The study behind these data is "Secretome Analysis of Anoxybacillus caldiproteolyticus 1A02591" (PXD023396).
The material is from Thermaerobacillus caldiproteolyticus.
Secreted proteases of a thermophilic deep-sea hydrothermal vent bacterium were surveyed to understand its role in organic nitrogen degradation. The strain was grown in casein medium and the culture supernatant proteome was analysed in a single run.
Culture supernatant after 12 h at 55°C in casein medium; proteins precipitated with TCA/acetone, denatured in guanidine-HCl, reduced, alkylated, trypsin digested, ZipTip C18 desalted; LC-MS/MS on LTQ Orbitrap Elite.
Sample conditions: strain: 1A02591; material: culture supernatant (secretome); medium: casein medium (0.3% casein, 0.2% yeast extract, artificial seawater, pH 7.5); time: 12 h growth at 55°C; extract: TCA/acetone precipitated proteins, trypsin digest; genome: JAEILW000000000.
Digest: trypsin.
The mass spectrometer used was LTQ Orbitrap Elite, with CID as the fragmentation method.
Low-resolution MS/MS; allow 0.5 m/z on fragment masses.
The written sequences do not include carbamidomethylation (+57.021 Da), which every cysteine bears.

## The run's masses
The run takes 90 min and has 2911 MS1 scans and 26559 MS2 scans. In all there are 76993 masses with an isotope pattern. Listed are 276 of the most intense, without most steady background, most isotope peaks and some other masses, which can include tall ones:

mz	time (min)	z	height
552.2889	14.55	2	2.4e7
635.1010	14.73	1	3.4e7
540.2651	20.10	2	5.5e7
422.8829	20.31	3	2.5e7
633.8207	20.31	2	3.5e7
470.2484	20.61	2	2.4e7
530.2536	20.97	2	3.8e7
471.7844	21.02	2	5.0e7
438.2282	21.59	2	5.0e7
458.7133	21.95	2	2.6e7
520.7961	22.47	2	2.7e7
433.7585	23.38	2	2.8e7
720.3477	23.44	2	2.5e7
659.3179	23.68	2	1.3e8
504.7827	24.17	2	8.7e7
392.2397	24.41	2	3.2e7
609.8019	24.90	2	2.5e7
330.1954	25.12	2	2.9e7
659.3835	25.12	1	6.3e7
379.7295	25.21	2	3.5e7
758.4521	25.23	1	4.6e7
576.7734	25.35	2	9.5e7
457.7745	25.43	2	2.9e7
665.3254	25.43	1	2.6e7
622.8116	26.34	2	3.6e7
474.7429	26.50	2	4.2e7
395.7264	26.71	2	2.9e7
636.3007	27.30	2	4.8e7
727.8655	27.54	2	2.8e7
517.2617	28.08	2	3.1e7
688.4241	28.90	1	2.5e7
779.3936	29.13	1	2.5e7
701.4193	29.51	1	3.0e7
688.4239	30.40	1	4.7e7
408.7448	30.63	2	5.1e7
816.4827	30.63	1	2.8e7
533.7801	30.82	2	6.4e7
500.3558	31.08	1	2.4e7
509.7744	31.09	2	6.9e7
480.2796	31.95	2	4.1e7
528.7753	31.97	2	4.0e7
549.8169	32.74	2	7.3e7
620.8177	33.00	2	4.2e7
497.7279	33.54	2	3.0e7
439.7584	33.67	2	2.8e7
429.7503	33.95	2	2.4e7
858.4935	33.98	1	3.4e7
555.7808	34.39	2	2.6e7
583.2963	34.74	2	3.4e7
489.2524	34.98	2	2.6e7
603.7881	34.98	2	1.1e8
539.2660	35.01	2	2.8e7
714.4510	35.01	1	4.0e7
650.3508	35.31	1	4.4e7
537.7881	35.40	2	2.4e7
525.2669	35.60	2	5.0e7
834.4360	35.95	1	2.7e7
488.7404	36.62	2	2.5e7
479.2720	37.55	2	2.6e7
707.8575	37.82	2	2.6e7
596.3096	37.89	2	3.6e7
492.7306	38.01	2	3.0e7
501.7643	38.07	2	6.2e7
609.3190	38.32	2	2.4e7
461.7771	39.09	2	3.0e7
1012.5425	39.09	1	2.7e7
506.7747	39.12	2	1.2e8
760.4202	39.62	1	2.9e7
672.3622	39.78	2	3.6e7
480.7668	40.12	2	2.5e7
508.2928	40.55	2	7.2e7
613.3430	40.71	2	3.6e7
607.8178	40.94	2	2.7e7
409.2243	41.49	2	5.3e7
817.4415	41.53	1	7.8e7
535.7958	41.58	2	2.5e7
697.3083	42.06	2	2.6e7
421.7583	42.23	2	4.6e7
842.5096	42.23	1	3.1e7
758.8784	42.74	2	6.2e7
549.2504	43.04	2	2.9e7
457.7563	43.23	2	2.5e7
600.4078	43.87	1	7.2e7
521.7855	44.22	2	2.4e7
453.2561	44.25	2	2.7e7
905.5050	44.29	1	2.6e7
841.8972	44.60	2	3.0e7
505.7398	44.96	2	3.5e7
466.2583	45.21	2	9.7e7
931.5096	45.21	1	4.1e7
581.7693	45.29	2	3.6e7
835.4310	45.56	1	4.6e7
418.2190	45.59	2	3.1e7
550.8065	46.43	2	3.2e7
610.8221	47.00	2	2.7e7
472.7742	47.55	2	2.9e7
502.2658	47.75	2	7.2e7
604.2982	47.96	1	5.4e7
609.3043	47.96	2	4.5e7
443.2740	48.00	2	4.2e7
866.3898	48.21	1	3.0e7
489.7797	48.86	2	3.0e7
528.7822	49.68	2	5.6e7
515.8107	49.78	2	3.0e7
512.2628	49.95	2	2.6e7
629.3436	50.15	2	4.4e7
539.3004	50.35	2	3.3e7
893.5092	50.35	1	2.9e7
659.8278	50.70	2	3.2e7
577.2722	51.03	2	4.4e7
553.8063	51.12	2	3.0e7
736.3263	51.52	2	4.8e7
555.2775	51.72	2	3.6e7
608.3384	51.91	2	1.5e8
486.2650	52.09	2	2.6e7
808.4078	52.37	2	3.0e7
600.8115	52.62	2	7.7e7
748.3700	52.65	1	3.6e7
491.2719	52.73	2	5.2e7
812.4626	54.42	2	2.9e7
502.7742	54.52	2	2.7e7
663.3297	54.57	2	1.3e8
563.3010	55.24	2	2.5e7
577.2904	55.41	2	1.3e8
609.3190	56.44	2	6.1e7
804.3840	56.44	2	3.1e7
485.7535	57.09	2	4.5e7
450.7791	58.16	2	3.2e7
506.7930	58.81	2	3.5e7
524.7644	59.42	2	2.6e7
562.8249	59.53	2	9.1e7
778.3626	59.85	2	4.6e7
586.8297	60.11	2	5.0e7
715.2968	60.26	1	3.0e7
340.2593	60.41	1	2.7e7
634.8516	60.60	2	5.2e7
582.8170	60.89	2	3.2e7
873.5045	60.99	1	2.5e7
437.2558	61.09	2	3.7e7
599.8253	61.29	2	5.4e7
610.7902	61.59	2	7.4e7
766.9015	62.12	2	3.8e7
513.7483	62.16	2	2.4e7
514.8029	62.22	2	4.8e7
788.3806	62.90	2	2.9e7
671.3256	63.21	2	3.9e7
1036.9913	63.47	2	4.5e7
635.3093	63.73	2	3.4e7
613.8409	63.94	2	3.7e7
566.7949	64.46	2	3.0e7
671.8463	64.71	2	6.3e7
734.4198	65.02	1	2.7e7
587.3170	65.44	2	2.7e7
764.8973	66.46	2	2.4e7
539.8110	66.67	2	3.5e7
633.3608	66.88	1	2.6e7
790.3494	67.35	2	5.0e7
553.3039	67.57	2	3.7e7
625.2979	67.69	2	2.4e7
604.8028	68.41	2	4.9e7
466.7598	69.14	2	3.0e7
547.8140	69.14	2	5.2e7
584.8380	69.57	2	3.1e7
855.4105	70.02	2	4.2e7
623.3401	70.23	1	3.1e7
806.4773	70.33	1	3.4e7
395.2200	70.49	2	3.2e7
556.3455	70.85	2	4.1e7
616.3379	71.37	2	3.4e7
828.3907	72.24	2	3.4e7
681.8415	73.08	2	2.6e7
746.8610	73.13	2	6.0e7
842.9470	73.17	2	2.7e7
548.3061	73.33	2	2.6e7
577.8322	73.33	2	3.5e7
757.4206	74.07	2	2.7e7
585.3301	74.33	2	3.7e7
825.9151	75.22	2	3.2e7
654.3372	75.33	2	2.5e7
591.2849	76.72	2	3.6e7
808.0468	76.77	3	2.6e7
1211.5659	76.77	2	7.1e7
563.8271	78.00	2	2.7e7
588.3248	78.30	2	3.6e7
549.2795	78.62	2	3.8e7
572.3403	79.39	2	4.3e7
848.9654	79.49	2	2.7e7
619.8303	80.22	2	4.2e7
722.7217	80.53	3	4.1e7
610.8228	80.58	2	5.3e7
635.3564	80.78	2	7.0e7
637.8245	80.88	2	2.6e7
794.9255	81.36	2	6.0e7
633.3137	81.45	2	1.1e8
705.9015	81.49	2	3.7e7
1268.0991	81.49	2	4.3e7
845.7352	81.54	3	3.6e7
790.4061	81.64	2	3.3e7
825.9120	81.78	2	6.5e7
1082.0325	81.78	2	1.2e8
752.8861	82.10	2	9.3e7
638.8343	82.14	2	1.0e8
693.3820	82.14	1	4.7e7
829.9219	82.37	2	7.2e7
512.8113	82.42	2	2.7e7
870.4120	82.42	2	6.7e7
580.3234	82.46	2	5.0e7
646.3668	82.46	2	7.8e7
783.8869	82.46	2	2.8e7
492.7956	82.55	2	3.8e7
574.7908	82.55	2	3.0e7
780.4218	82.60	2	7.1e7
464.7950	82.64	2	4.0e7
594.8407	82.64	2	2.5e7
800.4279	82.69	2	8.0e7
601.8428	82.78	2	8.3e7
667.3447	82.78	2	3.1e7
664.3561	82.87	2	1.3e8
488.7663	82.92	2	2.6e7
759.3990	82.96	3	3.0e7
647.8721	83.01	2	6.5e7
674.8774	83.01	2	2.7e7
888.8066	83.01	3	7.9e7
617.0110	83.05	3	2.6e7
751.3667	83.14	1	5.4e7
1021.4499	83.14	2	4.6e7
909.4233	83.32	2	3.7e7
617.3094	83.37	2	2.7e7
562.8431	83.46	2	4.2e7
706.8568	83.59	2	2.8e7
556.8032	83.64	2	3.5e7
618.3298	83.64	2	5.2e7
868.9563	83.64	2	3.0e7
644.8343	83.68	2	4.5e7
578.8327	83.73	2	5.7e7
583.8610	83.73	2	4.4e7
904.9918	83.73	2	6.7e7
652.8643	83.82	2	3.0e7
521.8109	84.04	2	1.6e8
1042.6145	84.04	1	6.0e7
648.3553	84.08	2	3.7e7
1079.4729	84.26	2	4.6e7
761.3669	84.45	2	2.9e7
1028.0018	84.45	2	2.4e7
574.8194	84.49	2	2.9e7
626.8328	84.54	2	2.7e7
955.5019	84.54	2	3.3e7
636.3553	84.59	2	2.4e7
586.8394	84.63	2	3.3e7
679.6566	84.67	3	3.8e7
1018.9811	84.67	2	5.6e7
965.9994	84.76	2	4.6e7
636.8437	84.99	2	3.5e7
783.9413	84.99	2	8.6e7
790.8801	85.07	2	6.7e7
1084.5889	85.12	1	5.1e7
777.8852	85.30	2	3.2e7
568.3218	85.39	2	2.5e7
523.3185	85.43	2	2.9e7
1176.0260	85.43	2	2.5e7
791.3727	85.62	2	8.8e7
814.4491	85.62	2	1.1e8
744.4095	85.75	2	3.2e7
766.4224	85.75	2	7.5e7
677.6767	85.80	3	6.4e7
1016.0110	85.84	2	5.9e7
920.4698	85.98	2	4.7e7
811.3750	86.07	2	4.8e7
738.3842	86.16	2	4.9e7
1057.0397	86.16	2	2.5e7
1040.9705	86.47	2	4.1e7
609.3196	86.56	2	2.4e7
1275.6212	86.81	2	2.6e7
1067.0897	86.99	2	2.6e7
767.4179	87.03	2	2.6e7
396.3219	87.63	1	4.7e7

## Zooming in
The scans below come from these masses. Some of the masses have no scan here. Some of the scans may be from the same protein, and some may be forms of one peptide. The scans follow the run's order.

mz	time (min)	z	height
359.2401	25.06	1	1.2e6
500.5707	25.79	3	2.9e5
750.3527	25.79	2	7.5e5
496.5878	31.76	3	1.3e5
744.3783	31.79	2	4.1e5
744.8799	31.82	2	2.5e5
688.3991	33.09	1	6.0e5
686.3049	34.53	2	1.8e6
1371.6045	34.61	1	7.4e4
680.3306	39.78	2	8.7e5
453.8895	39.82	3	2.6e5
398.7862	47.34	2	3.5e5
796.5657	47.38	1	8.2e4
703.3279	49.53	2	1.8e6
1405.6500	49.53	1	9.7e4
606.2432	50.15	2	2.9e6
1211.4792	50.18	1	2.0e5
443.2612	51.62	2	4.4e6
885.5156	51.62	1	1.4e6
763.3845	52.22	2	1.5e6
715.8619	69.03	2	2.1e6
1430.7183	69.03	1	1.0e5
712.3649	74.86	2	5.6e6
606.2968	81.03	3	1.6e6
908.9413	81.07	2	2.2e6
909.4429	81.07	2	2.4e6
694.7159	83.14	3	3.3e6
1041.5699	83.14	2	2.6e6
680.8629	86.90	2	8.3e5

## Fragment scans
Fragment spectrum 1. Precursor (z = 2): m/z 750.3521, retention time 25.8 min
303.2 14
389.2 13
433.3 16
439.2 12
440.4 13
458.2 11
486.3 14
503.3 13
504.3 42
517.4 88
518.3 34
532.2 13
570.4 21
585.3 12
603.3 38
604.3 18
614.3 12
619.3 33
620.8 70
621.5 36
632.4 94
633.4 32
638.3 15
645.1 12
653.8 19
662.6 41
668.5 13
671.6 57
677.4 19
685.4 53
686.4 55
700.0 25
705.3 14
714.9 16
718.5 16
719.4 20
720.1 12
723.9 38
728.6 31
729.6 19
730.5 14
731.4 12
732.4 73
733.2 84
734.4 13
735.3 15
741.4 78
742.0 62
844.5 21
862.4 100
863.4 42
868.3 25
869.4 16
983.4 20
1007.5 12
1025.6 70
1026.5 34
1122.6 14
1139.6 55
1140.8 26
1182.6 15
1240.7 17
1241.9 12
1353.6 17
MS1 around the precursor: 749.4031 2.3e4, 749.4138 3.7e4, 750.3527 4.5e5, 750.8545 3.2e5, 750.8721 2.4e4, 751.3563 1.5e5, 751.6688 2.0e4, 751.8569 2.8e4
Candidates:
1. TGTTNYDDDTIRK, probability 99%
From: Penicillin-binding protein 1A (HNR31_001846, A0A7V9Z6S8, Thermaerobacillus caldiproteolyticus)
Peak labels:
303.2: y2
517.4: y4
632.4: y5
862.4: y7
1025.6: y8
1139.6: y9
570.4: y9^2+
1240.7: y10
620.8: y10^2+
671.6: y11^2+
700.0: y12^2+
638.3: b6
868.3: b8
983.4: b9
1353.6: b12
677.4: b12^2+
844.5: y7-18
458.2: b5-17
735.3: b7-18
741.4: parent-18^2+
518.3: y4 13C
633.4: y5 13C
863.4: y7 13C
869.4: b8 13C
1026.5: y8 13C

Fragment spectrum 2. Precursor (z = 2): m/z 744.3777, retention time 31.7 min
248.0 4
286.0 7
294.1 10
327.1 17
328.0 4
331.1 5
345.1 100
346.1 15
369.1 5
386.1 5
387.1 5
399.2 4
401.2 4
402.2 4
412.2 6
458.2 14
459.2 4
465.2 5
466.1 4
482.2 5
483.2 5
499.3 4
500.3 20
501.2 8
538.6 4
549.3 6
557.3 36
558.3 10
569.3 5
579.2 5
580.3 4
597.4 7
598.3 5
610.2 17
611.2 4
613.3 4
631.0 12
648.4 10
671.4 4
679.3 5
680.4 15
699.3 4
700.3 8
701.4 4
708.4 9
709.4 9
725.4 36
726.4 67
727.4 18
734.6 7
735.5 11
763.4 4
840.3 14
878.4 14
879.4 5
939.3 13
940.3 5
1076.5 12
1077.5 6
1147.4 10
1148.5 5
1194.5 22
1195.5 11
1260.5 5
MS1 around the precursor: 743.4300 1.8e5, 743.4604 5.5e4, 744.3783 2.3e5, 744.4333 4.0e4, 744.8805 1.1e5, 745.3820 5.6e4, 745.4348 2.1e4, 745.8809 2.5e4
Candidates:
1. KVIAHVDDGSGDFK, probability 99%
From: Penicillin-binding protein 1A (HNR31_001846, A0A7V9Z6S8, Thermaerobacillus caldiproteolyticus)
Peak labels:
294.1: y2
466.1: y4
610.2: y6
725.4: y7
840.3: y8
939.3: y9
1076.5: y10
1147.4: y11
1260.5: y12
631.0: y12^2+
680.4: y13^2+
412.2: b4
549.3: b5
648.4: b6
763.4: b7
878.4: b8
1194.5: b12
735.5: parent-18^2+
611.2: y6 13C
879.4: b8 13C
940.3: y9 13C
1077.5: y10 13C
1148.5: y11 13C
1195.5: b12 13C

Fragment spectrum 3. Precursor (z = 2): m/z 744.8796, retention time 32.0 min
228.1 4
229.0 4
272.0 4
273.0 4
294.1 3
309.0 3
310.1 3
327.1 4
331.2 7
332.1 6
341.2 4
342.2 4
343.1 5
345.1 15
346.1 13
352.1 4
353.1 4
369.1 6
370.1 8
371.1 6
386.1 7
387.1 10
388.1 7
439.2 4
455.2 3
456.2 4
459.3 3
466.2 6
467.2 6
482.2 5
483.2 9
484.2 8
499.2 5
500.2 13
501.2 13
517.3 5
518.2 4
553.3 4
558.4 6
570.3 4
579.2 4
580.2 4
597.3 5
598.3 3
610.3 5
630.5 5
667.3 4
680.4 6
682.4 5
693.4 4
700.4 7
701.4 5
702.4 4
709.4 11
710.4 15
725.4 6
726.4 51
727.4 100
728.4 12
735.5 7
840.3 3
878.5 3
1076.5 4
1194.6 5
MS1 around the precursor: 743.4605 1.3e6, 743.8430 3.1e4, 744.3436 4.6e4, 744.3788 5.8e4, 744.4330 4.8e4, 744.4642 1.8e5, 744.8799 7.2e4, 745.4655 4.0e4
Candidates:
1. KVIAHVDDGSGDFK selected as M+1, probability 90%
From: Penicillin-binding protein 1A (HNR31_001846, A0A7V9Z6S8, Thermaerobacillus caldiproteolyticus)
Peak labels:
294.1: y2
466.2: y4
553.3: y5
610.3: y6
725.4: y7
840.3: y8
1076.5: y10
228.1: b2
341.2: b3
878.5: b8
1194.6: b12
630.5: b6-18

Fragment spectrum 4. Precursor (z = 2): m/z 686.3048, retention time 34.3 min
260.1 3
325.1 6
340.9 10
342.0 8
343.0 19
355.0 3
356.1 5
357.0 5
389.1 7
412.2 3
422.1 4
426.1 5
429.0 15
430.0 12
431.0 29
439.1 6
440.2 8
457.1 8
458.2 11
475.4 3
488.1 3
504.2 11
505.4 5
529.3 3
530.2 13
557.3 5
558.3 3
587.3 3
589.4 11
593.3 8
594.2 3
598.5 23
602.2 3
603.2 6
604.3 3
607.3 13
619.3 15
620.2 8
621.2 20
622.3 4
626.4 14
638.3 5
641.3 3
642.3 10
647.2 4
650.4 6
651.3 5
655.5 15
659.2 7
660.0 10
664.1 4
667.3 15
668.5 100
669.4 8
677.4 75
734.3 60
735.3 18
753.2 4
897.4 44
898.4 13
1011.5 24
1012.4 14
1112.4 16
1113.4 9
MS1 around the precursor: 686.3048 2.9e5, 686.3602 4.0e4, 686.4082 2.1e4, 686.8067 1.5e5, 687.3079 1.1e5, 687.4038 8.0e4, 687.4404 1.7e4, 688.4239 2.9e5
Compared with scan 1, this peptide measures about 128.09 Da lighter. Shared peaks include that scan's b6. Moved by the same mass: scan 1's y4 to 389.1 (y3 here), y5 to 504.2 (y4 here), y7 to 734.3 (y6 here), y8 to 897.4 (y7 here), y9 to 1011.5 (y8 here).
Candidates:
1. TGTTNYDDDTIR, probability 99%
From: Penicillin-binding protein 1A (HNR31_001846, A0A7V9Z6S8, Thermaerobacillus caldiproteolyticus)
Peak labels:
389.1: y3
504.2: y4
619.3: y5
734.3: y6
897.4: y7
1011.5: y8
1112.4: y9
607.3: y10^2+
260.1: b3
638.3: b6
753.2: b7
602.2: y5-17
343.0: b4-18
457.1: b5-18
458.2: b5-17
621.2: b6-17
677.4: parent-18^2+
622.3: b6-17 13C
898.4: y7 13C
1012.4: y8 13C
1113.4: y9 13C

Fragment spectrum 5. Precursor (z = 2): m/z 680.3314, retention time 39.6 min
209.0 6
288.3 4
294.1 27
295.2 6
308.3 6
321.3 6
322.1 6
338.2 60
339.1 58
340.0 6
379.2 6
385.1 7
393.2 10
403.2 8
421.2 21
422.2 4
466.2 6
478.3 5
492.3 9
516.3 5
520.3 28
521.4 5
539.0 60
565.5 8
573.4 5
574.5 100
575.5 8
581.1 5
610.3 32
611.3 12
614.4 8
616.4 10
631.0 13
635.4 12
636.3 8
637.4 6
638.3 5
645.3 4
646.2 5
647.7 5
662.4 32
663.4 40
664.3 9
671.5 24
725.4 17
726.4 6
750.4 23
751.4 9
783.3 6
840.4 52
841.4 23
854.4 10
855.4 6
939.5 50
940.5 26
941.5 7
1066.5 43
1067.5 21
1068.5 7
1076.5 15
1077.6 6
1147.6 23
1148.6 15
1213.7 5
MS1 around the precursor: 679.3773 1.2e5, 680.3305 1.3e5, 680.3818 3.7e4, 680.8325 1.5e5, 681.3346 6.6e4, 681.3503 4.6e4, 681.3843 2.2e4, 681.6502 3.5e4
Against scan 2, this peptide measures about 128.09 Da lighter. Recurring here: scan 2's y4, y6, y7, y8, y9, y10, y11 and y12^2+. Moved by the same mass: scan 2's b5 to 421.2 (b4 here), b6 to 520.3 (b5 here), b7 to 635.4 (b6 here), b8 to 750.4 (b7 here), b12 to 1066.5 (b11 here).
Candidates:
1. VIAHVDDGSGDFK, probability 99%
From: Penicillin-binding protein 1A (HNR31_001846, A0A7V9Z6S8, Thermaerobacillus caldiproteolyticus)
Peak labels:
294.1: y2
466.2: y4
610.3: y6
725.4: y7
840.4: y8
939.5: y9
1076.5: y10
539.0: y10^2+
1147.6: y11
574.5: y11^2+
631.0: y12^2+
421.2: b4
520.3: b5
635.4: b6
750.4: b7
1066.5: b11
1213.7: b12
565.5: y11-18^2+
403.2: b4-18
393.2: a4
492.3: a5
671.5: parent-18^2+
422.2: b4 13C
521.4: b5 13C
611.3: y6 13C
726.4: y7 13C
751.4: b7 13C
841.4: y8 13C
940.5: y9 13C
1067.5: b11 13C
1077.6: y10 13C
1148.6: y11 13C

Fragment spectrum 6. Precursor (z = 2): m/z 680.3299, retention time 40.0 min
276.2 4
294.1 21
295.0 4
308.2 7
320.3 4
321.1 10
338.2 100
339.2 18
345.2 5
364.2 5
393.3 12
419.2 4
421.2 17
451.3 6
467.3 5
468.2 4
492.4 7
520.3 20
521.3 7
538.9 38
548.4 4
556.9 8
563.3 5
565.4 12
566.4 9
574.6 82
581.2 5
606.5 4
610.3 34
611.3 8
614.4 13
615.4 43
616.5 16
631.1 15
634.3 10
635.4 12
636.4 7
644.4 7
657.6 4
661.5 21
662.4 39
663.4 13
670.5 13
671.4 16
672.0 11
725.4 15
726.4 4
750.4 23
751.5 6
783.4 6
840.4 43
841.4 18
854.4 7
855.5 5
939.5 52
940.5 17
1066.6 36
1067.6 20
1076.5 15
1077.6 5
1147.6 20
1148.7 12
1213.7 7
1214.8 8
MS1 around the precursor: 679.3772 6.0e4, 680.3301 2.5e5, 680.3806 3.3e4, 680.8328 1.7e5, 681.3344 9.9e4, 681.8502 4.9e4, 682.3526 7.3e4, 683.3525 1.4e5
Same precursor as scan 5 and at about the same time. The peaks in common include that scan's y7, y8, y9, y10, y10^2+, y11, y11^2+ and y12^2+.
Candidates:
1. VIAHVDDGSGDFK, probability 99%
From: Penicillin-binding protein 1A (HNR31_001846, A0A7V9Z6S8, Thermaerobacillus caldiproteolyticus)
Peak labels:
294.1: y2
610.3: y6
725.4: y7
840.4: y8
939.5: y9
1076.5: y10
538.9: y10^2+
1147.6: y11
574.6: y11^2+
631.1: y12^2+
421.2: b4
520.3: b5
635.4: b6
750.4: b7
1066.6: b11
1213.7: b12
276.2: y2-18
565.4: y11-18^2+
393.3: a4
492.4: a5
671.4: parent-18^2+
521.3: b5 13C
611.3: y6 13C
726.4: y7 13C
751.5: b7 13C
841.4: y8 13C
940.5: y9 13C
1067.6: b11 13C
1077.6: y10 13C
1148.7: y11 13C

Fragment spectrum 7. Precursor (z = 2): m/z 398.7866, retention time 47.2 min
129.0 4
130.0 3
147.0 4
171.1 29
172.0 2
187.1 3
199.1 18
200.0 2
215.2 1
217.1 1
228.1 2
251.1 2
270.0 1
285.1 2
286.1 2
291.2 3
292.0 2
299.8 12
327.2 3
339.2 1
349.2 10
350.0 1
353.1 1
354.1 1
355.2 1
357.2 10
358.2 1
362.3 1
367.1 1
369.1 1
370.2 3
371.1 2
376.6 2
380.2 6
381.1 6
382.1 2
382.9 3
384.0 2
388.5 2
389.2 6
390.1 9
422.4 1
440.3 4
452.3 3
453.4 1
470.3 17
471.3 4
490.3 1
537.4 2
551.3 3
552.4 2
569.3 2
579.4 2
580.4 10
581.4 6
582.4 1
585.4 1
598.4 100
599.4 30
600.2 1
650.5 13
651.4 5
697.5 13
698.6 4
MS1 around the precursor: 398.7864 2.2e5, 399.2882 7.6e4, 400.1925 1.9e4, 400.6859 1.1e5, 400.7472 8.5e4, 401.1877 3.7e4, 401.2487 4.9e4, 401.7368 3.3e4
Candidates:
1. VVKLPIK, probability 99%
From: Penicillin-binding protein 1A (HNR31_001846, A0A7V9Z6S8, Thermaerobacillus caldiproteolyticus)
Peak labels:
147.0: y1
357.2: y3
470.3: y4
598.4: y5
299.8: y5^2+
697.5: y6
349.2: y6^2+
199.1: b2
327.2: b3
440.3: b4
650.5: b6
129.0: y1-18
452.3: y4-18
580.4: y5-18
171.1: a2
390.1: parent-18^2+
358.2: y3 13C
453.4: y4-18 13C
471.3: y4 13C
599.4: y5 13C
651.4: b6 13C
698.6: y6 13C

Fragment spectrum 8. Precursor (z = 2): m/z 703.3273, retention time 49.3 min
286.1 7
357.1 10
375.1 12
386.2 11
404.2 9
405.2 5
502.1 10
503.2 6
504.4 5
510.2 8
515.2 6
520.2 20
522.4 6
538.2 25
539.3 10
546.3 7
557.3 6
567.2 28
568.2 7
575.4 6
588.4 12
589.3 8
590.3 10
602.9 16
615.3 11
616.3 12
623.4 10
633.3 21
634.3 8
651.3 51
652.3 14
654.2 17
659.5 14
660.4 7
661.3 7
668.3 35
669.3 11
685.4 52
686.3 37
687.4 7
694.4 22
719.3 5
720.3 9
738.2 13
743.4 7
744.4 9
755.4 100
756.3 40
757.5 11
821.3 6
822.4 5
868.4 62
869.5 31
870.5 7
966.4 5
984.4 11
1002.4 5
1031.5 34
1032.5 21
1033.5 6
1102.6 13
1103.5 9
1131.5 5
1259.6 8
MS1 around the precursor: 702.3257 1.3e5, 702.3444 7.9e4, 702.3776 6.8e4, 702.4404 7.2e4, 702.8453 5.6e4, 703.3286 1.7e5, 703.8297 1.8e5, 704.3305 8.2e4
Candidates:
1. SSEAYLSTYEQK, probability 99%
From: Penicillin-binding protein 1A (HNR31_001846, A0A7V9Z6S8, Thermaerobacillus caldiproteolyticus)
Peak labels:
404.2: y3
567.2: y4
668.3: y5
755.4: y6
868.4: y7
1031.5: y8
1102.6: y9
616.3: y10^2+
375.1: b4
538.2: b5
651.3: b6
738.2: b7
1002.4: b9
1131.5: b10
1259.6: b11
386.2: y3-18
286.1: b3-18
357.1: b4-18
520.2: b5-18
633.3: b6-18
720.3: b7-18
821.3: b8-18
984.4: b9-18
510.2: a5
694.4: parent-18^2+
539.3: b5 13C
568.2: y4 13C
634.3: b6-18 13C
652.3: b6 13C
669.3: y5 13C
756.3: y6 13C
869.5: y7 13C
1032.5: y8 13C
1103.5: y9 13C

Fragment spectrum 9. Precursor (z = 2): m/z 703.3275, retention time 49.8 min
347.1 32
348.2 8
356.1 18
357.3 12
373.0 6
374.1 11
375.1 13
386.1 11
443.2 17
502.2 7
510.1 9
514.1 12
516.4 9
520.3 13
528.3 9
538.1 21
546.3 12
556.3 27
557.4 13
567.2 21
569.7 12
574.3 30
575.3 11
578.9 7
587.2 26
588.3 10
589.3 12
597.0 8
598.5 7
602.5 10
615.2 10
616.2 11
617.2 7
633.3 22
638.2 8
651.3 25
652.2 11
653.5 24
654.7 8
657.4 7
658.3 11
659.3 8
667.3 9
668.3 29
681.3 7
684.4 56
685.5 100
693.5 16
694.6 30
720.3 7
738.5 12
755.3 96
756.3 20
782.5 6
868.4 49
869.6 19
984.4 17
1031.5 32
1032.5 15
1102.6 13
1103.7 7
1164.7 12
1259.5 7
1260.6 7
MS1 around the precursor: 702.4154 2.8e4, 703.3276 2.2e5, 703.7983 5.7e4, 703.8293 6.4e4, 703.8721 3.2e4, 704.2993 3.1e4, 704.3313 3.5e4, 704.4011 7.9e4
Same precursor as scan 8. Recurring here: scan 8's b11, y4, y5, y6, y7, y8, y9 and y10^2+.
Candidates:
1. SSEAYLSTYEQK, probability 99%
From: Penicillin-binding protein 1A (HNR31_001846, A0A7V9Z6S8, Thermaerobacillus caldiproteolyticus)
Peak labels:
567.2: y4
668.3: y5
755.3: y6
868.4: y7
1031.5: y8
516.4: y8^2+
1102.6: y9
616.2: y10^2+
375.1: b4
538.1: b5
651.3: b6
1259.5: b11
386.1: y3-18
633.3: b6-18
720.3: b7-18
984.4: b9-18
347.1: a4
510.1: a5
694.6: parent-18^2+
652.2: b6 13C
756.3: y6 13C
869.6: y7 13C
1032.5: y8 13C
1103.7: y9 13C
1260.6: b11 13C

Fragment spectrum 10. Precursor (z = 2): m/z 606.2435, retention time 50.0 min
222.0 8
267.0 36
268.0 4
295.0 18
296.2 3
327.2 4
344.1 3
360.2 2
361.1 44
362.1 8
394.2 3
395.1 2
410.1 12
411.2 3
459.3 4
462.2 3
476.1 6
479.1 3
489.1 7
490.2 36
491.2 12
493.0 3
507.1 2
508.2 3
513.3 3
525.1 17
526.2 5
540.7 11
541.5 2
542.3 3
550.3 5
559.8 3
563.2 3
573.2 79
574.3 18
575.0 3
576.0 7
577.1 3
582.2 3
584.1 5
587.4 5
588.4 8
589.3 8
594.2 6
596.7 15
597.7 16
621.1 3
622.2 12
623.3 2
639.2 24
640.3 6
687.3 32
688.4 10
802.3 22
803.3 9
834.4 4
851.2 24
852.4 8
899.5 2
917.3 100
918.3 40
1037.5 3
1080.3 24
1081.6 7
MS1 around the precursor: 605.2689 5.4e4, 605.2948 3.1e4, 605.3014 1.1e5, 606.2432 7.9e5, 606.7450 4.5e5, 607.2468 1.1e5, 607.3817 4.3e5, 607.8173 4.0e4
Candidates:
1. MYDDNPDWR, probability 99%
From: Putative Zn-dependent peptidase (HNR31_003376, A0A7V9Z9G8, Thermaerobacillus caldiproteolyticus)
Peak labels:
361.1: y2
476.1: y3
573.2: y4
687.3: y5
802.3: y6
917.3: y7
1080.3: y8
540.7: y8^2+
295.0: b2
410.1: b3
525.1: b4
639.2: b5
851.2: b7
507.1: b4-18
621.1: b5-18
622.2: b5-17
267.0: a2
362.1: y2 13C
411.2: b3 13C
526.2: b4 13C
574.3: y4 13C
623.3: b5-17 13C
640.3: b5 13C
688.4: y5 13C
803.3: y6 13C
852.4: b7 13C
918.3: y7 13C

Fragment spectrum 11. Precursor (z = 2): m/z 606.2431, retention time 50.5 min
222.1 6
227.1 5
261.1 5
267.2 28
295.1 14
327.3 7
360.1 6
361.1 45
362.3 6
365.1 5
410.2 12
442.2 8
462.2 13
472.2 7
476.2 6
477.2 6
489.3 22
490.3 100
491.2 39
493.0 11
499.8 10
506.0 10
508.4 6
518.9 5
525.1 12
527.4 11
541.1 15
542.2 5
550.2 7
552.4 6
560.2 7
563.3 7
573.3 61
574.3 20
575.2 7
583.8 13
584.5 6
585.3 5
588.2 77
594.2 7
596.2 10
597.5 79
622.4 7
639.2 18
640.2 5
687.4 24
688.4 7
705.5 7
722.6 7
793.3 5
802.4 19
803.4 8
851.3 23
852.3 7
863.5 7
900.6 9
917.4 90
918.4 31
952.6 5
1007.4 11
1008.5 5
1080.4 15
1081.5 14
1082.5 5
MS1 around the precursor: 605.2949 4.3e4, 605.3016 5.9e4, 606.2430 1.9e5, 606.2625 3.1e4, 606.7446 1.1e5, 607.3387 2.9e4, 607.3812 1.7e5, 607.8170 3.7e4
Same precursor as scan 10. Shared peaks include scan 10's b7, y2, y3, y4, y5, y6, y7 and y8.
Candidates:
1. MYDDNPDWR, probability 99%
From: Putative Zn-dependent peptidase (HNR31_003376, A0A7V9Z9G8, Thermaerobacillus caldiproteolyticus)
Peak labels:
361.1: y2
476.2: y3
573.3: y4
687.4: y5
802.4: y6
917.4: y7
1080.4: y8
295.1: b2
410.2: b3
525.1: b4
639.2: b5
851.3: b7
267.2: a2
597.5: parent-18^2+
362.3: y2 13C
574.3: y4 13C
640.2: b5 13C
688.4: y5 13C
803.4: y6 13C
852.3: b7 13C
918.4: y7 13C

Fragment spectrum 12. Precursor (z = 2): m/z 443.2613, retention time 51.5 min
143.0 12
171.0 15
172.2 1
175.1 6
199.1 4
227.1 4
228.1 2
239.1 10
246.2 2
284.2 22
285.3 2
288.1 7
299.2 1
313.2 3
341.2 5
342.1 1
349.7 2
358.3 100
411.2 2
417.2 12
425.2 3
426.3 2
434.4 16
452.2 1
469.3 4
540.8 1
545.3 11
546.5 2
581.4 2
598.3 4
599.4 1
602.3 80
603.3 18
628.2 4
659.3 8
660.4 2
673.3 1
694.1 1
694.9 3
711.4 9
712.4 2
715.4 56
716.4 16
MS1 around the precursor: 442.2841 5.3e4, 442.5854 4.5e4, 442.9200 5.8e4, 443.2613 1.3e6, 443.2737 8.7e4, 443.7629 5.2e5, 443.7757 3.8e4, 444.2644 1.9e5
Candidates:
1. GIIGQEIR, probability 99%
From: Putative Zn-dependent peptidase (HNR31_003376, A0A7V9Z9G8, Thermaerobacillus caldiproteolyticus)
Peak labels:
175.1: y1
288.1: y2
417.2: y3
545.3: y4
602.3: y5
715.4: y6
358.3: y6^2+
171.0: b2
284.2: b3
341.2: b4
469.3: b5
598.3: b6
711.4: b7
143.0: a2
313.2: a4
434.4: parent-18^2+
546.5: y4 13C
599.4: b6 13C
603.3: y5 13C
712.4: b7 13C
716.4: y6 13C

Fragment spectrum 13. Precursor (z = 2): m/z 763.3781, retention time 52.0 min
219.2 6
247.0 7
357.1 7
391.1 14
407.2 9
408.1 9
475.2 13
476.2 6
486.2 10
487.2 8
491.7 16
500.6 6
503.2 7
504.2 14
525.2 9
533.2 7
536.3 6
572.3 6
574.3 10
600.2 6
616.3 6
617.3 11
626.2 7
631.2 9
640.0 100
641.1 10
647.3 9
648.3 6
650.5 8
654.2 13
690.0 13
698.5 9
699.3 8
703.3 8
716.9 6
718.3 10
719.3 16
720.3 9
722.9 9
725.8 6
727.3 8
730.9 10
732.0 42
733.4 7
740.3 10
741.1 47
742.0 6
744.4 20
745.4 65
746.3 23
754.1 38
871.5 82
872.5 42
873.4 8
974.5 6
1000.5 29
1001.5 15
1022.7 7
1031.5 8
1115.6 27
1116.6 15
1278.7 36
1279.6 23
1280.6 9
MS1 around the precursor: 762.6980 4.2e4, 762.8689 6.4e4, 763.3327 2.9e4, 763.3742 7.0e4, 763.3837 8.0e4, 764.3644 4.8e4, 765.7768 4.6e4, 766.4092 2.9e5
Candidates:
1. FVYDEPAEVAKEK selected as M+1, probability 90%
From: Putative Zn-dependent peptidase (HNR31_003376, A0A7V9Z9G8, Thermaerobacillus caldiproteolyticus)
Peak labels:
475.2: y4
574.3: y5
703.3: y6
871.5: y8
1000.5: y9
1115.6: y10
1278.7: y11
640.0: y11^2+
247.0: b2
525.2: b4
654.2: b5
733.4: b6-18
219.2: a2
626.2: a5
754.1: parent-18^2+
872.5: y8 13C
1001.5: y9 13C
1116.6: y10 13C
1279.6: y11 13C

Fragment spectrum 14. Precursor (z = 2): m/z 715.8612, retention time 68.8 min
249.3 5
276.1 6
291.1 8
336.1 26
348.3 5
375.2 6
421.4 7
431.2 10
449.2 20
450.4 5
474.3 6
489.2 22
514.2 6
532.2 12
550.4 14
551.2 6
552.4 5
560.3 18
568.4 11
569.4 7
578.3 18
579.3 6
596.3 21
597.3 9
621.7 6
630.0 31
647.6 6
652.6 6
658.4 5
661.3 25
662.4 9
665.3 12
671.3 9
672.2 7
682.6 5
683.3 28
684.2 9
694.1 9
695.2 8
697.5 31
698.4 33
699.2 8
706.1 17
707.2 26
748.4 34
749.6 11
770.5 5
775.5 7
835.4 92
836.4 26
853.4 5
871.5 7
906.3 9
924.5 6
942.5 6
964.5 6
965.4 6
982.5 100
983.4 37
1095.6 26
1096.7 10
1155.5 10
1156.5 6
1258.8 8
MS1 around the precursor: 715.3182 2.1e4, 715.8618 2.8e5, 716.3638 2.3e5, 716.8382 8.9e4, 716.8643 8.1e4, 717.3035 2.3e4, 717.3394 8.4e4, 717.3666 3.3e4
Candidates:
1. TAYLFSSTANVEK, probability 99%
From: Putative Zn-dependent peptidase (HNR31_003376, A0A7V9Z9G8, Thermaerobacillus caldiproteolyticus)
Peak labels:
276.1: y2
375.2: y3
489.2: y4
560.3: y5
661.3: y6
748.4: y7
835.4: y8
982.5: y9
1095.6: y10
630.0: y11^2+
336.1: b3
449.2: b4
596.3: b5
683.3: b6
871.5: b8
942.5: b9
1155.5: b11
964.5: y9-18
965.4: y9-17
431.2: b4-18
578.3: b5-18
853.4: b8-18
924.5: b9-18
665.3: b6-18 or y12^2+
450.4: b4 13C
597.3: b5 13C
662.4: y6 13C
684.2: b6 13C
836.4: y8 13C
983.4: y9 13C
1096.7: y10 13C
1156.5: b11 13C

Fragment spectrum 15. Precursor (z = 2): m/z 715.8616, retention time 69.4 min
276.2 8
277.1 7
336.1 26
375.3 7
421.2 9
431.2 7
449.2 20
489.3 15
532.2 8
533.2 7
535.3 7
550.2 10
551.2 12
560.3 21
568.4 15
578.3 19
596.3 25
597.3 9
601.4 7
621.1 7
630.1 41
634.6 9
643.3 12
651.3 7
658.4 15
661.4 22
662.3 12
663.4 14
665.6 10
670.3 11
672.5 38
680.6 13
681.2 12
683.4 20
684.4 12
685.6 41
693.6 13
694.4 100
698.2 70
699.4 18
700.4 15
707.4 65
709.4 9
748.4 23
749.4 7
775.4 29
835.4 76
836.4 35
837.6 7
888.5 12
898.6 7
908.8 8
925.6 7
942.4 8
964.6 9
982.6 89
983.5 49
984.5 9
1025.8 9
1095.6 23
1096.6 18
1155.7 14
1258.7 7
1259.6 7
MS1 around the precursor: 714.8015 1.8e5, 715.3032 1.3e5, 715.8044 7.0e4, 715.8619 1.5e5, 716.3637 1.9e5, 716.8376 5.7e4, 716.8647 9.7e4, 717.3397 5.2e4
Same precursor as scan 14. The peaks in common include that scan's y4, y5, y6, y7, y8, y9, y10 and y11^2+.
Candidates:
1. TAYLFSSTANVEK, probability 99%
From: Putative Zn-dependent peptidase (HNR31_003376, A0A7V9Z9G8, Thermaerobacillus caldiproteolyticus)
Peak labels:
276.2: y2
375.3: y3
489.3: y4
560.3: y5
661.4: y6
748.4: y7
835.4: y8
982.6: y9
1095.6: y10
1258.7: y11
630.1: y11^2+
665.6: y12^2+
336.1: b3
449.2: b4
596.3: b5
683.4: b6
942.4: b9
1155.7: b11
643.3: y6-18
431.2: b4-18
578.3: b5-18
421.2: a4
568.4: a5
597.3: b5 13C
662.3: y6 13C
749.4: y7 13C
836.4: y8 13C
983.5: y9 13C
1096.6: y10 13C
1259.6: y11 13C

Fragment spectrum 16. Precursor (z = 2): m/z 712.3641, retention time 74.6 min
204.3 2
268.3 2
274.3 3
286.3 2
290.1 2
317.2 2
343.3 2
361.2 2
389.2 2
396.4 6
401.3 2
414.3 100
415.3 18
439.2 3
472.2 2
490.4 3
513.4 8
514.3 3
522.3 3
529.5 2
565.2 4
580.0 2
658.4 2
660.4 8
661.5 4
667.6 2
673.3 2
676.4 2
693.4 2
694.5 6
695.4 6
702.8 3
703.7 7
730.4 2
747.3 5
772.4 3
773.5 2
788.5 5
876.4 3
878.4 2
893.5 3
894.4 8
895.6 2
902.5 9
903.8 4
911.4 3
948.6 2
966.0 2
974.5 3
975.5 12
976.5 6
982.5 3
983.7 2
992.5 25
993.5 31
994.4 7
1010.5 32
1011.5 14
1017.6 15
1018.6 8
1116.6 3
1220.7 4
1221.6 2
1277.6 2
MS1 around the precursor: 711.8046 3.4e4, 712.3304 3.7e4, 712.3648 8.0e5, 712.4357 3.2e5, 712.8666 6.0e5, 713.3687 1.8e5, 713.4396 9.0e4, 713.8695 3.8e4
Candidates:
1. YGSVDNQFVPLGK, probability 99%
From: Putative Zn-dependent peptidase (HNR31_003376, A0A7V9Z9G8, Thermaerobacillus caldiproteolyticus)
Peak labels:
204.3: y2
317.2: y3
414.3: y4
513.4: y5
660.4: y6
788.5: y7
902.5: y8
1017.6: y9
1116.6: y10
522.3: b5
911.4: b8
1010.5: b9
1220.7: b11
290.1: b3-18
389.2: b4-18
747.3: b7-17
893.5: b8-18
894.4: b8-17
992.5: b9-18
993.5: b9-17
982.5: a9
415.3: y4 13C
514.3: y5 13C
661.5: y6 13C
895.6: b8-17 13C
994.4: b9-17 13C
1011.5: b9 13C
1018.6: y9 13C
1221.6: b11 13C

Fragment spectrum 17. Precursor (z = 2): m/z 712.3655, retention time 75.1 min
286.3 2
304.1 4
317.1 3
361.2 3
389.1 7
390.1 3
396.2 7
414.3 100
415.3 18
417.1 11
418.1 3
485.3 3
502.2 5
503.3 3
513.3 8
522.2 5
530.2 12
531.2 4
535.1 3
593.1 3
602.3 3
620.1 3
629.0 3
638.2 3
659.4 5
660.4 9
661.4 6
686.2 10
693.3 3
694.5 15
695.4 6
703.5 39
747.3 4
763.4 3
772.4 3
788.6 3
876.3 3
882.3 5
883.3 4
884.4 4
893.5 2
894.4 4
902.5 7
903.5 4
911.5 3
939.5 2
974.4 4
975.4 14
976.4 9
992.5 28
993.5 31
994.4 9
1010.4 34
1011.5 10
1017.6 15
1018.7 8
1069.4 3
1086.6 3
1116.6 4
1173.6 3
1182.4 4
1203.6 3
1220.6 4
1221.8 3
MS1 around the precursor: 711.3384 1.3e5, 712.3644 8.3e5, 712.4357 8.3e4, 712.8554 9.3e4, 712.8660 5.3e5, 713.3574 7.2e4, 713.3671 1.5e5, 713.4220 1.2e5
The same precursor as scan 16. Shared peaks include scan 16's y3, y4, y5, y6, y7, y8, y9 and y10.
Candidates:
1. YGSVDNQFVPLGK, probability 99%
From: Putative Zn-dependent peptidase (HNR31_003376, A0A7V9Z9G8, Thermaerobacillus caldiproteolyticus)
Peak labels:
317.1: y3
414.3: y4
513.3: y5
660.4: y6
788.6: y7
902.5: y8
1017.6: y9
1116.6: y10
602.3: y11^2+
522.2: b5
911.5: b8
1010.4: b9
1220.6: b11
396.2: y4-18
389.1: b4-18
747.3: b7-17
894.4: b8-17
992.5: b9-18
993.5: b9-17
703.5: parent-18^2+
415.3: y4 13C
903.5: y8 13C
994.4: b9-17 13C
1011.5: b9 13C
1018.7: y9 13C

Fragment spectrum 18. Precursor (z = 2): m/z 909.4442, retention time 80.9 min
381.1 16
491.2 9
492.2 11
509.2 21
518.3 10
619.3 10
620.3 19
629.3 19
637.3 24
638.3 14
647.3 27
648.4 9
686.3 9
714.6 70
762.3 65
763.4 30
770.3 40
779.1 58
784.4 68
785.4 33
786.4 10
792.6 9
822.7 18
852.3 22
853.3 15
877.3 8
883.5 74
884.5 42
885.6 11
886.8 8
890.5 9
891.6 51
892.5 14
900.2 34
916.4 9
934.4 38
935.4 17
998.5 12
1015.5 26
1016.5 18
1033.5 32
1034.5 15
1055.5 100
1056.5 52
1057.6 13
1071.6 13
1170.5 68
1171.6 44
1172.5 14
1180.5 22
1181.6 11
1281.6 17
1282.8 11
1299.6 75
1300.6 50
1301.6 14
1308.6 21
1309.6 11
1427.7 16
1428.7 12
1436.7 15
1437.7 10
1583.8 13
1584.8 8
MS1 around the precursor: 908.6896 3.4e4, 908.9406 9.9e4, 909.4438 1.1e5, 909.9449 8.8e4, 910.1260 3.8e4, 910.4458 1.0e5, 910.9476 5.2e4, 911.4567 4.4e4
Candidates:
1. LFEKEDGDVFQQFSK selected as M+1, probability 99%
From: Putative Zn-dependent peptidase (HNR31_003376, A0A7V9Z9G8, Thermaerobacillus caldiproteolyticus)
Peak labels:
381.1: y3
509.2: y4
637.3: y5
784.4: y6
883.5: y7
998.5: y8
1055.5: y9
1170.5: y10
1299.6: y11
1427.7: y12
714.6: y12^2+
779.1: y13^2+
852.3: y14^2+
518.3: b4
647.3: b5
762.3: b6
934.4: b8
1033.5: b9
1180.5: b10
1308.6: b11
1436.7: b12
1583.8: b13
491.2: y4-18
492.2: y4-17
620.3: y5-17
1281.6: y11-18
629.3: b5-18
916.4: b8-18
1015.5: b9-18
619.3: y5-18 or a5
900.2: parent-18^2+
648.4: b5 13C
763.4: b6 13C
785.4: y6 13C
884.5: y7 13C
935.4: b8 13C
1016.5: b9-18 13C
1034.5: b9 13C
1056.5: y9 13C
1171.6: y10 13C
1181.6: b10 13C
1282.8: y11-18 13C
1300.6: y11 13C
1309.6: b11 13C
1428.7: y12 13C
1437.7: b12 13C
1584.8: b13 13C

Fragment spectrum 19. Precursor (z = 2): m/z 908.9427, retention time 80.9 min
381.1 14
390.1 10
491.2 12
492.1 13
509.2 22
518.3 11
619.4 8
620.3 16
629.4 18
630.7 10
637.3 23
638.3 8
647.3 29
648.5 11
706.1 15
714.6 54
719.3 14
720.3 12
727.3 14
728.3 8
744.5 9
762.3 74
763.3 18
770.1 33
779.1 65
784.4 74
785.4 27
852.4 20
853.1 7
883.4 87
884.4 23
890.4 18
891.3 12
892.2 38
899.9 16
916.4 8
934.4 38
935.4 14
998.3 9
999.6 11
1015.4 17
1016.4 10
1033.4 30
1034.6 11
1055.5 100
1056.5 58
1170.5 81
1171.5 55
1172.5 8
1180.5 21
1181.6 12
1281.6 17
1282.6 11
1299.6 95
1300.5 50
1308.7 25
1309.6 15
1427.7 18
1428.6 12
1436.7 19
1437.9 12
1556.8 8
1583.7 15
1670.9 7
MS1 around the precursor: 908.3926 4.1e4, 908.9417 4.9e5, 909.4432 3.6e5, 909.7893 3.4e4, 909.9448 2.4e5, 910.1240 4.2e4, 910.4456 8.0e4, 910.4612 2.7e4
Candidates:
1. LFEKEDGDVFQQFSK, probability 99%
From: Putative Zn-dependent peptidase (HNR31_003376, A0A7V9Z9G8, Thermaerobacillus caldiproteolyticus)
Peak labels:
381.1: y3
509.2: y4
637.3: y5
784.4: y6
883.4: y7
998.3: y8
1055.5: y9
1170.5: y10
1299.6: y11
1427.7: y12
714.6: y12^2+
1556.8: y13
779.1: y13^2+
852.4: y14^2+
390.1: b3
518.3: b4
647.3: b5
762.3: b6
934.4: b8
1033.4: b9
1180.5: b10
1308.7: b11
1436.7: b12
1583.7: b13
1670.9: b14
491.2: y4-18
492.1: y4-17
620.3: y5-17
629.4: b5-18
916.4: b8-18
1015.4: b9-18
899.9: parent-18^2+
638.3: y5 13C
648.5: b5 13C
763.3: b6 13C
785.4: y6 13C
884.4: y7 13C
935.4: b8 13C
1034.6: b9 13C
1056.5: y9 13C
1171.5: y10 13C
1181.6: b10 13C
1300.5: y11 13C
1309.6: b11 13C
1428.6: y12 13C

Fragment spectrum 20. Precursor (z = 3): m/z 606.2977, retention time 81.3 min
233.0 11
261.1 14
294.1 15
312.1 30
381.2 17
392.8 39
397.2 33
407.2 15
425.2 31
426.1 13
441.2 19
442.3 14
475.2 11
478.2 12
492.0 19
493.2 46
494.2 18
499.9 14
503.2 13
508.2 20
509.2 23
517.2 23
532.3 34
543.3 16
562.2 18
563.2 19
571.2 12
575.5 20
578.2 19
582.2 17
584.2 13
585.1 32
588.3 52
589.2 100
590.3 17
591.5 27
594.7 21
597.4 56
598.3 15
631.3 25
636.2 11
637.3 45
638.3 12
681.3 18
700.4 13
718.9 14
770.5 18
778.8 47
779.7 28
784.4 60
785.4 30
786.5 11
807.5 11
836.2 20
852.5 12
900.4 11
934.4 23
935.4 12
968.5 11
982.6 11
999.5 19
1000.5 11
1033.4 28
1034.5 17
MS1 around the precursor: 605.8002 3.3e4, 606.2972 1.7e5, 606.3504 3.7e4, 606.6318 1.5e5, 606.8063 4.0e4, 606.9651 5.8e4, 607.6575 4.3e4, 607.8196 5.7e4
Same neutral mass as scan 19, at another charge and at about the same time. Shared peaks include that scan's b8, b9, y3, y4, y5, y6, y13^2+ and y14^2+.
Candidates:
1. LFEKEDGDVFQQFSK, probability 99%
From: Putative Zn-dependent peptidase (HNR31_003376, A0A7V9Z9G8, Thermaerobacillus caldiproteolyticus)
Peak labels:
381.2: y3
509.2: y4
637.3: y5
784.4: y6
392.8: y6^2+
499.9: y8^2+
778.8: y13^2+
852.5: y14^2+
261.1: b2
934.4: b8
1033.4: b9
517.2: b9^2+
718.9: b12^2+
508.2: b9-18^2+
638.3: y5 13C
785.4: y6 13C
935.4: b8 13C
1034.5: b9 13C

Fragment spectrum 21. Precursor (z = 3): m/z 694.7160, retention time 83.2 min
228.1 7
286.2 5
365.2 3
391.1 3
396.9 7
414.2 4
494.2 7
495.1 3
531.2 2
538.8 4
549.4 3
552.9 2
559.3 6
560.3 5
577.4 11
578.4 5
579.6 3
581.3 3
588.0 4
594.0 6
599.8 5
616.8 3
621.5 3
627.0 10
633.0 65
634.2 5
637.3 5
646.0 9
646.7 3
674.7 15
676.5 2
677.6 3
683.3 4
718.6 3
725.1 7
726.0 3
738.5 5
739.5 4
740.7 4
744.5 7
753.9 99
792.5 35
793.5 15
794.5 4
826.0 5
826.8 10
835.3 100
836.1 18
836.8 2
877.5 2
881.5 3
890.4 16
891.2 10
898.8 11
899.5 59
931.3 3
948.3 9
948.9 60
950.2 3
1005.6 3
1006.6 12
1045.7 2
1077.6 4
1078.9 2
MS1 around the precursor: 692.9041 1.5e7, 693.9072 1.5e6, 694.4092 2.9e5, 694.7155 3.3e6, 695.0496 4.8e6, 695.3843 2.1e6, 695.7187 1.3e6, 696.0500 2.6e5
Candidates:
1. SVVQYGTGTLANVPGLHIAGK, probability 99%
From: Penicillin-binding protein 1A (HNR31_001846, A0A7V9Z6S8, Thermaerobacillus caldiproteolyticus)
Peak labels:
792.5: y8
1005.6: y10
674.7: y14^2+
725.1: y15^2+
835.3: y17^2+
899.5: y18^2+
948.9: y19^2+
633.0: y19^3+
286.2: b3
414.2: b4
577.4: b5
1006.6: b10
1077.6: b11
621.5: y6-17
559.3: b5-18
646.0: y13^2+ or b13^2+
890.4: y18-17^2+ or y18-18^2+
578.4: b5 13C
793.5: y8 13C

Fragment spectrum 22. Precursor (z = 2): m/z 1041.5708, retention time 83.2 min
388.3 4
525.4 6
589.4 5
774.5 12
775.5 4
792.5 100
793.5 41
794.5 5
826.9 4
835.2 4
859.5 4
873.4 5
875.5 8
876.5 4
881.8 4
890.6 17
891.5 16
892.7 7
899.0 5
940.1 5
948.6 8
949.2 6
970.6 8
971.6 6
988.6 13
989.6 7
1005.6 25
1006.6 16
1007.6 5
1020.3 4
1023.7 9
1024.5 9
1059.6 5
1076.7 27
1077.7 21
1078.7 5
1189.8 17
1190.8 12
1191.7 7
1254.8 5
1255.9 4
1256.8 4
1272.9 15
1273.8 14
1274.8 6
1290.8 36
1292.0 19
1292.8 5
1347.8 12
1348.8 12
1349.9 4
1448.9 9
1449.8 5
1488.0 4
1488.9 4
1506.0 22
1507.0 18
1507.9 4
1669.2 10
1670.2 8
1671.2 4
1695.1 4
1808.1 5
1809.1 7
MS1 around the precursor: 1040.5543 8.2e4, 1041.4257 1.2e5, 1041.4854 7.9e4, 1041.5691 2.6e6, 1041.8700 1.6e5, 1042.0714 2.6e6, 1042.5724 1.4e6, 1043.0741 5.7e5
Same neutral mass as scan 21, in a different charge state and at about the same time. Shared peaks include that scan's b10, b11, y8, y10, y17^2+, y18^2+ and y19^2+.
Candidates:
1. SVVQYGTGTLANVPGLHIAGK, probability 99%
From: Penicillin-binding protein 1A (HNR31_001846, A0A7V9Z6S8, Thermaerobacillus caldiproteolyticus)
Peak labels:
388.3: y4
525.4: y5
792.5: y8
1005.6: y10
1076.7: y11
1189.8: y12
1290.8: y13
1347.8: y14
1448.9: y15
1506.0: y16
1669.2: y17
835.2: y17^2+
899.0: y18^2+
948.6: y19^2+
1006.6: b10
1077.7: b11
1191.7: b12
1695.1: b17
1808.1: b18
1488.0: y16-18
1488.9: y16-17
774.5: b8-18
875.5: b9-18
988.6: b10-18 or y10-17
793.5: y8 13C
1007.6: b10 13C
1078.7: b11 13C
1190.8: y12 13C
1292.0: y13 13C
1348.8: y14 13C
1449.8: y15 13C
1507.0: y16 13C
1670.2: y17 13C
1809.1: b18 13C

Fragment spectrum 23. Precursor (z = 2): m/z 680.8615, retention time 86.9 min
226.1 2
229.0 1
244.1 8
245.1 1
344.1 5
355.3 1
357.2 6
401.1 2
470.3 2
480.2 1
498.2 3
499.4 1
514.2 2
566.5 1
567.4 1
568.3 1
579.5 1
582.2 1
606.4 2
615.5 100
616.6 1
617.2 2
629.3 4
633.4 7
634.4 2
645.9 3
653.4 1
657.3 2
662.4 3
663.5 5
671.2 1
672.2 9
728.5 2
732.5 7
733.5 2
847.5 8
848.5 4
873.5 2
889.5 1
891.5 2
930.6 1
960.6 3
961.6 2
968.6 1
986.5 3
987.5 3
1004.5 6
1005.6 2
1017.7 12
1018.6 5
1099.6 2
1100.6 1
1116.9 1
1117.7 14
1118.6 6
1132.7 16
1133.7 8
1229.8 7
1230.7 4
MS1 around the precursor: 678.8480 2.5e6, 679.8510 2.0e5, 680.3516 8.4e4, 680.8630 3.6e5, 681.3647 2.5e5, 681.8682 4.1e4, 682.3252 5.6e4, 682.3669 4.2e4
Candidates:
1. MPN[Deamidated]GLDVYILPK, probability 99%
From: Putative Zn-dependent peptidase (HNR31_003376, A0A7V9Z9G8, Thermaerobacillus caldiproteolyticus)
Peak labels:
244.1: y2
357.2: y3
470.3: y4
633.4: y5
732.5: y6
847.5: y7
960.6: y8
1017.7: y9
1132.7: y10
1229.8: y11
615.5: y11^2+
344.1: b3
514.2: b5
629.3: b6
728.5: b7
1004.5: b9
1117.7: b10
986.5: b9-18
672.2: parent-18^2+
634.4: y5 13C
733.5: y6 13C
848.5: y7 13C
961.6: y8 13C
1005.6: b9 13C
1018.6: y9 13C
1118.6: b10 13C
1133.7: y10 13C
1230.7: y11 13C

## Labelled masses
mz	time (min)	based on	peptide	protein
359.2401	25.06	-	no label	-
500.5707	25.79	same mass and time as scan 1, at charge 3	TGTTNYDDDTIRK	Penicillin-binding protein 1A (A0A7V9Z6S8)
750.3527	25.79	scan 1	TGTTNYDDDTIRK	Penicillin-binding protein 1A (A0A7V9Z6S8)
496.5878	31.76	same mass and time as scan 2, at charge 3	KVIAHVDDGSGDFK	Penicillin-binding protein 1A (A0A7V9Z6S8)
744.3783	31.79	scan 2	KVIAHVDDGSGDFK	Penicillin-binding protein 1A (A0A7V9Z6S8)
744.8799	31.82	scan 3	KVIAHVDDGSGDFK selected as M+1	Penicillin-binding protein 1A (A0A7V9Z6S8)
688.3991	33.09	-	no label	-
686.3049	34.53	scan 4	TGTTNYDDDTIR	Penicillin-binding protein 1A (A0A7V9Z6S8)
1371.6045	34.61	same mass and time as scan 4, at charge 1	TGTTNYDDDTIR	Penicillin-binding protein 1A (A0A7V9Z6S8)
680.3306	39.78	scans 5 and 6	VIAHVDDGSGDFK	Penicillin-binding protein 1A (A0A7V9Z6S8)
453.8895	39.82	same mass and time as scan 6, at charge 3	VIAHVDDGSGDFK	Penicillin-binding protein 1A (A0A7V9Z6S8)
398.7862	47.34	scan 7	VVKLPIK	Penicillin-binding protein 1A (A0A7V9Z6S8)
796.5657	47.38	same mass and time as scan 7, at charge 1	VVKLPIK	Penicillin-binding protein 1A (A0A7V9Z6S8)
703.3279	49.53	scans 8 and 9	SSEAYLSTYEQK	Penicillin-binding protein 1A (A0A7V9Z6S8)
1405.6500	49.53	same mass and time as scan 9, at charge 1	SSEAYLSTYEQK	Penicillin-binding protein 1A (A0A7V9Z6S8)
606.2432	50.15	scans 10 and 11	MYDDNPDWR	Putative Zn-dependent peptidase (A0A7V9Z9G8)
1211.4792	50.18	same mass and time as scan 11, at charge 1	MYDDNPDWR	Putative Zn-dependent peptidase (A0A7V9Z9G8)
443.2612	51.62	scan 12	GIIGQEIR	Putative Zn-dependent peptidase (A0A7V9Z9G8)
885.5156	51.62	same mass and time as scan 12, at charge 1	GIIGQEIR	Putative Zn-dependent peptidase (A0A7V9Z9G8)
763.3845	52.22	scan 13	FVYDEPAEVAKEK selected as M+1	Putative Zn-dependent peptidase (A0A7V9Z9G8)
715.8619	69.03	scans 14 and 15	TAYLFSSTANVEK	Putative Zn-dependent peptidase (A0A7V9Z9G8)
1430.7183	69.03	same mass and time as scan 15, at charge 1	TAYLFSSTANVEK	Putative Zn-dependent peptidase (A0A7V9Z9G8)
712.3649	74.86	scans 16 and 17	YGSVDNQFVPLGK	Putative Zn-dependent peptidase (A0A7V9Z9G8)
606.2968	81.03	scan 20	LFEKEDGDVFQQFSK	Putative Zn-dependent peptidase (A0A7V9Z9G8)
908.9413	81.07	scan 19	LFEKEDGDVFQQFSK	Putative Zn-dependent peptidase (A0A7V9Z9G8)
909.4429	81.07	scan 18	LFEKEDGDVFQQFSK selected as M+1	Putative Zn-dependent peptidase (A0A7V9Z9G8)
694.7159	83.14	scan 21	SVVQYGTGTLANVPGLHIAGK	Penicillin-binding protein 1A (A0A7V9Z6S8)
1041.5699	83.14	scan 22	SVVQYGTGTLANVPGLHIAGK	Penicillin-binding protein 1A (A0A7V9Z6S8)
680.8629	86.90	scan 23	MPN[Deamidated]GLDVYILPK	Putative Zn-dependent peptidase (A0A7V9Z9G8)

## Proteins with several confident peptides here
- Scans 1, 2, 3, 4, 5, 6, 7, 8, 9, 21 and 22: 7 peptides of Penicillin-binding protein 1A (HNR31_001846, A0A7V9Z6S8, Thermaerobacillus caldiproteolyticus). These scans cover residues 553-586, 618-629, 637-650 and 655-661 of its 906 residues.
- Scans 10, 11, 12, 13, 14, 15, 16, 17, 18, 19, 20 and 23: 7 peptides of Putative Zn-dependent peptidase (HNR31_003376, A0A7V9Z9G8, Thermaerobacillus caldiproteolyticus). These scans cover residues 18-29, 43-55, 73-87, 101-113, 137-153 and 235-247 of its 430 residues.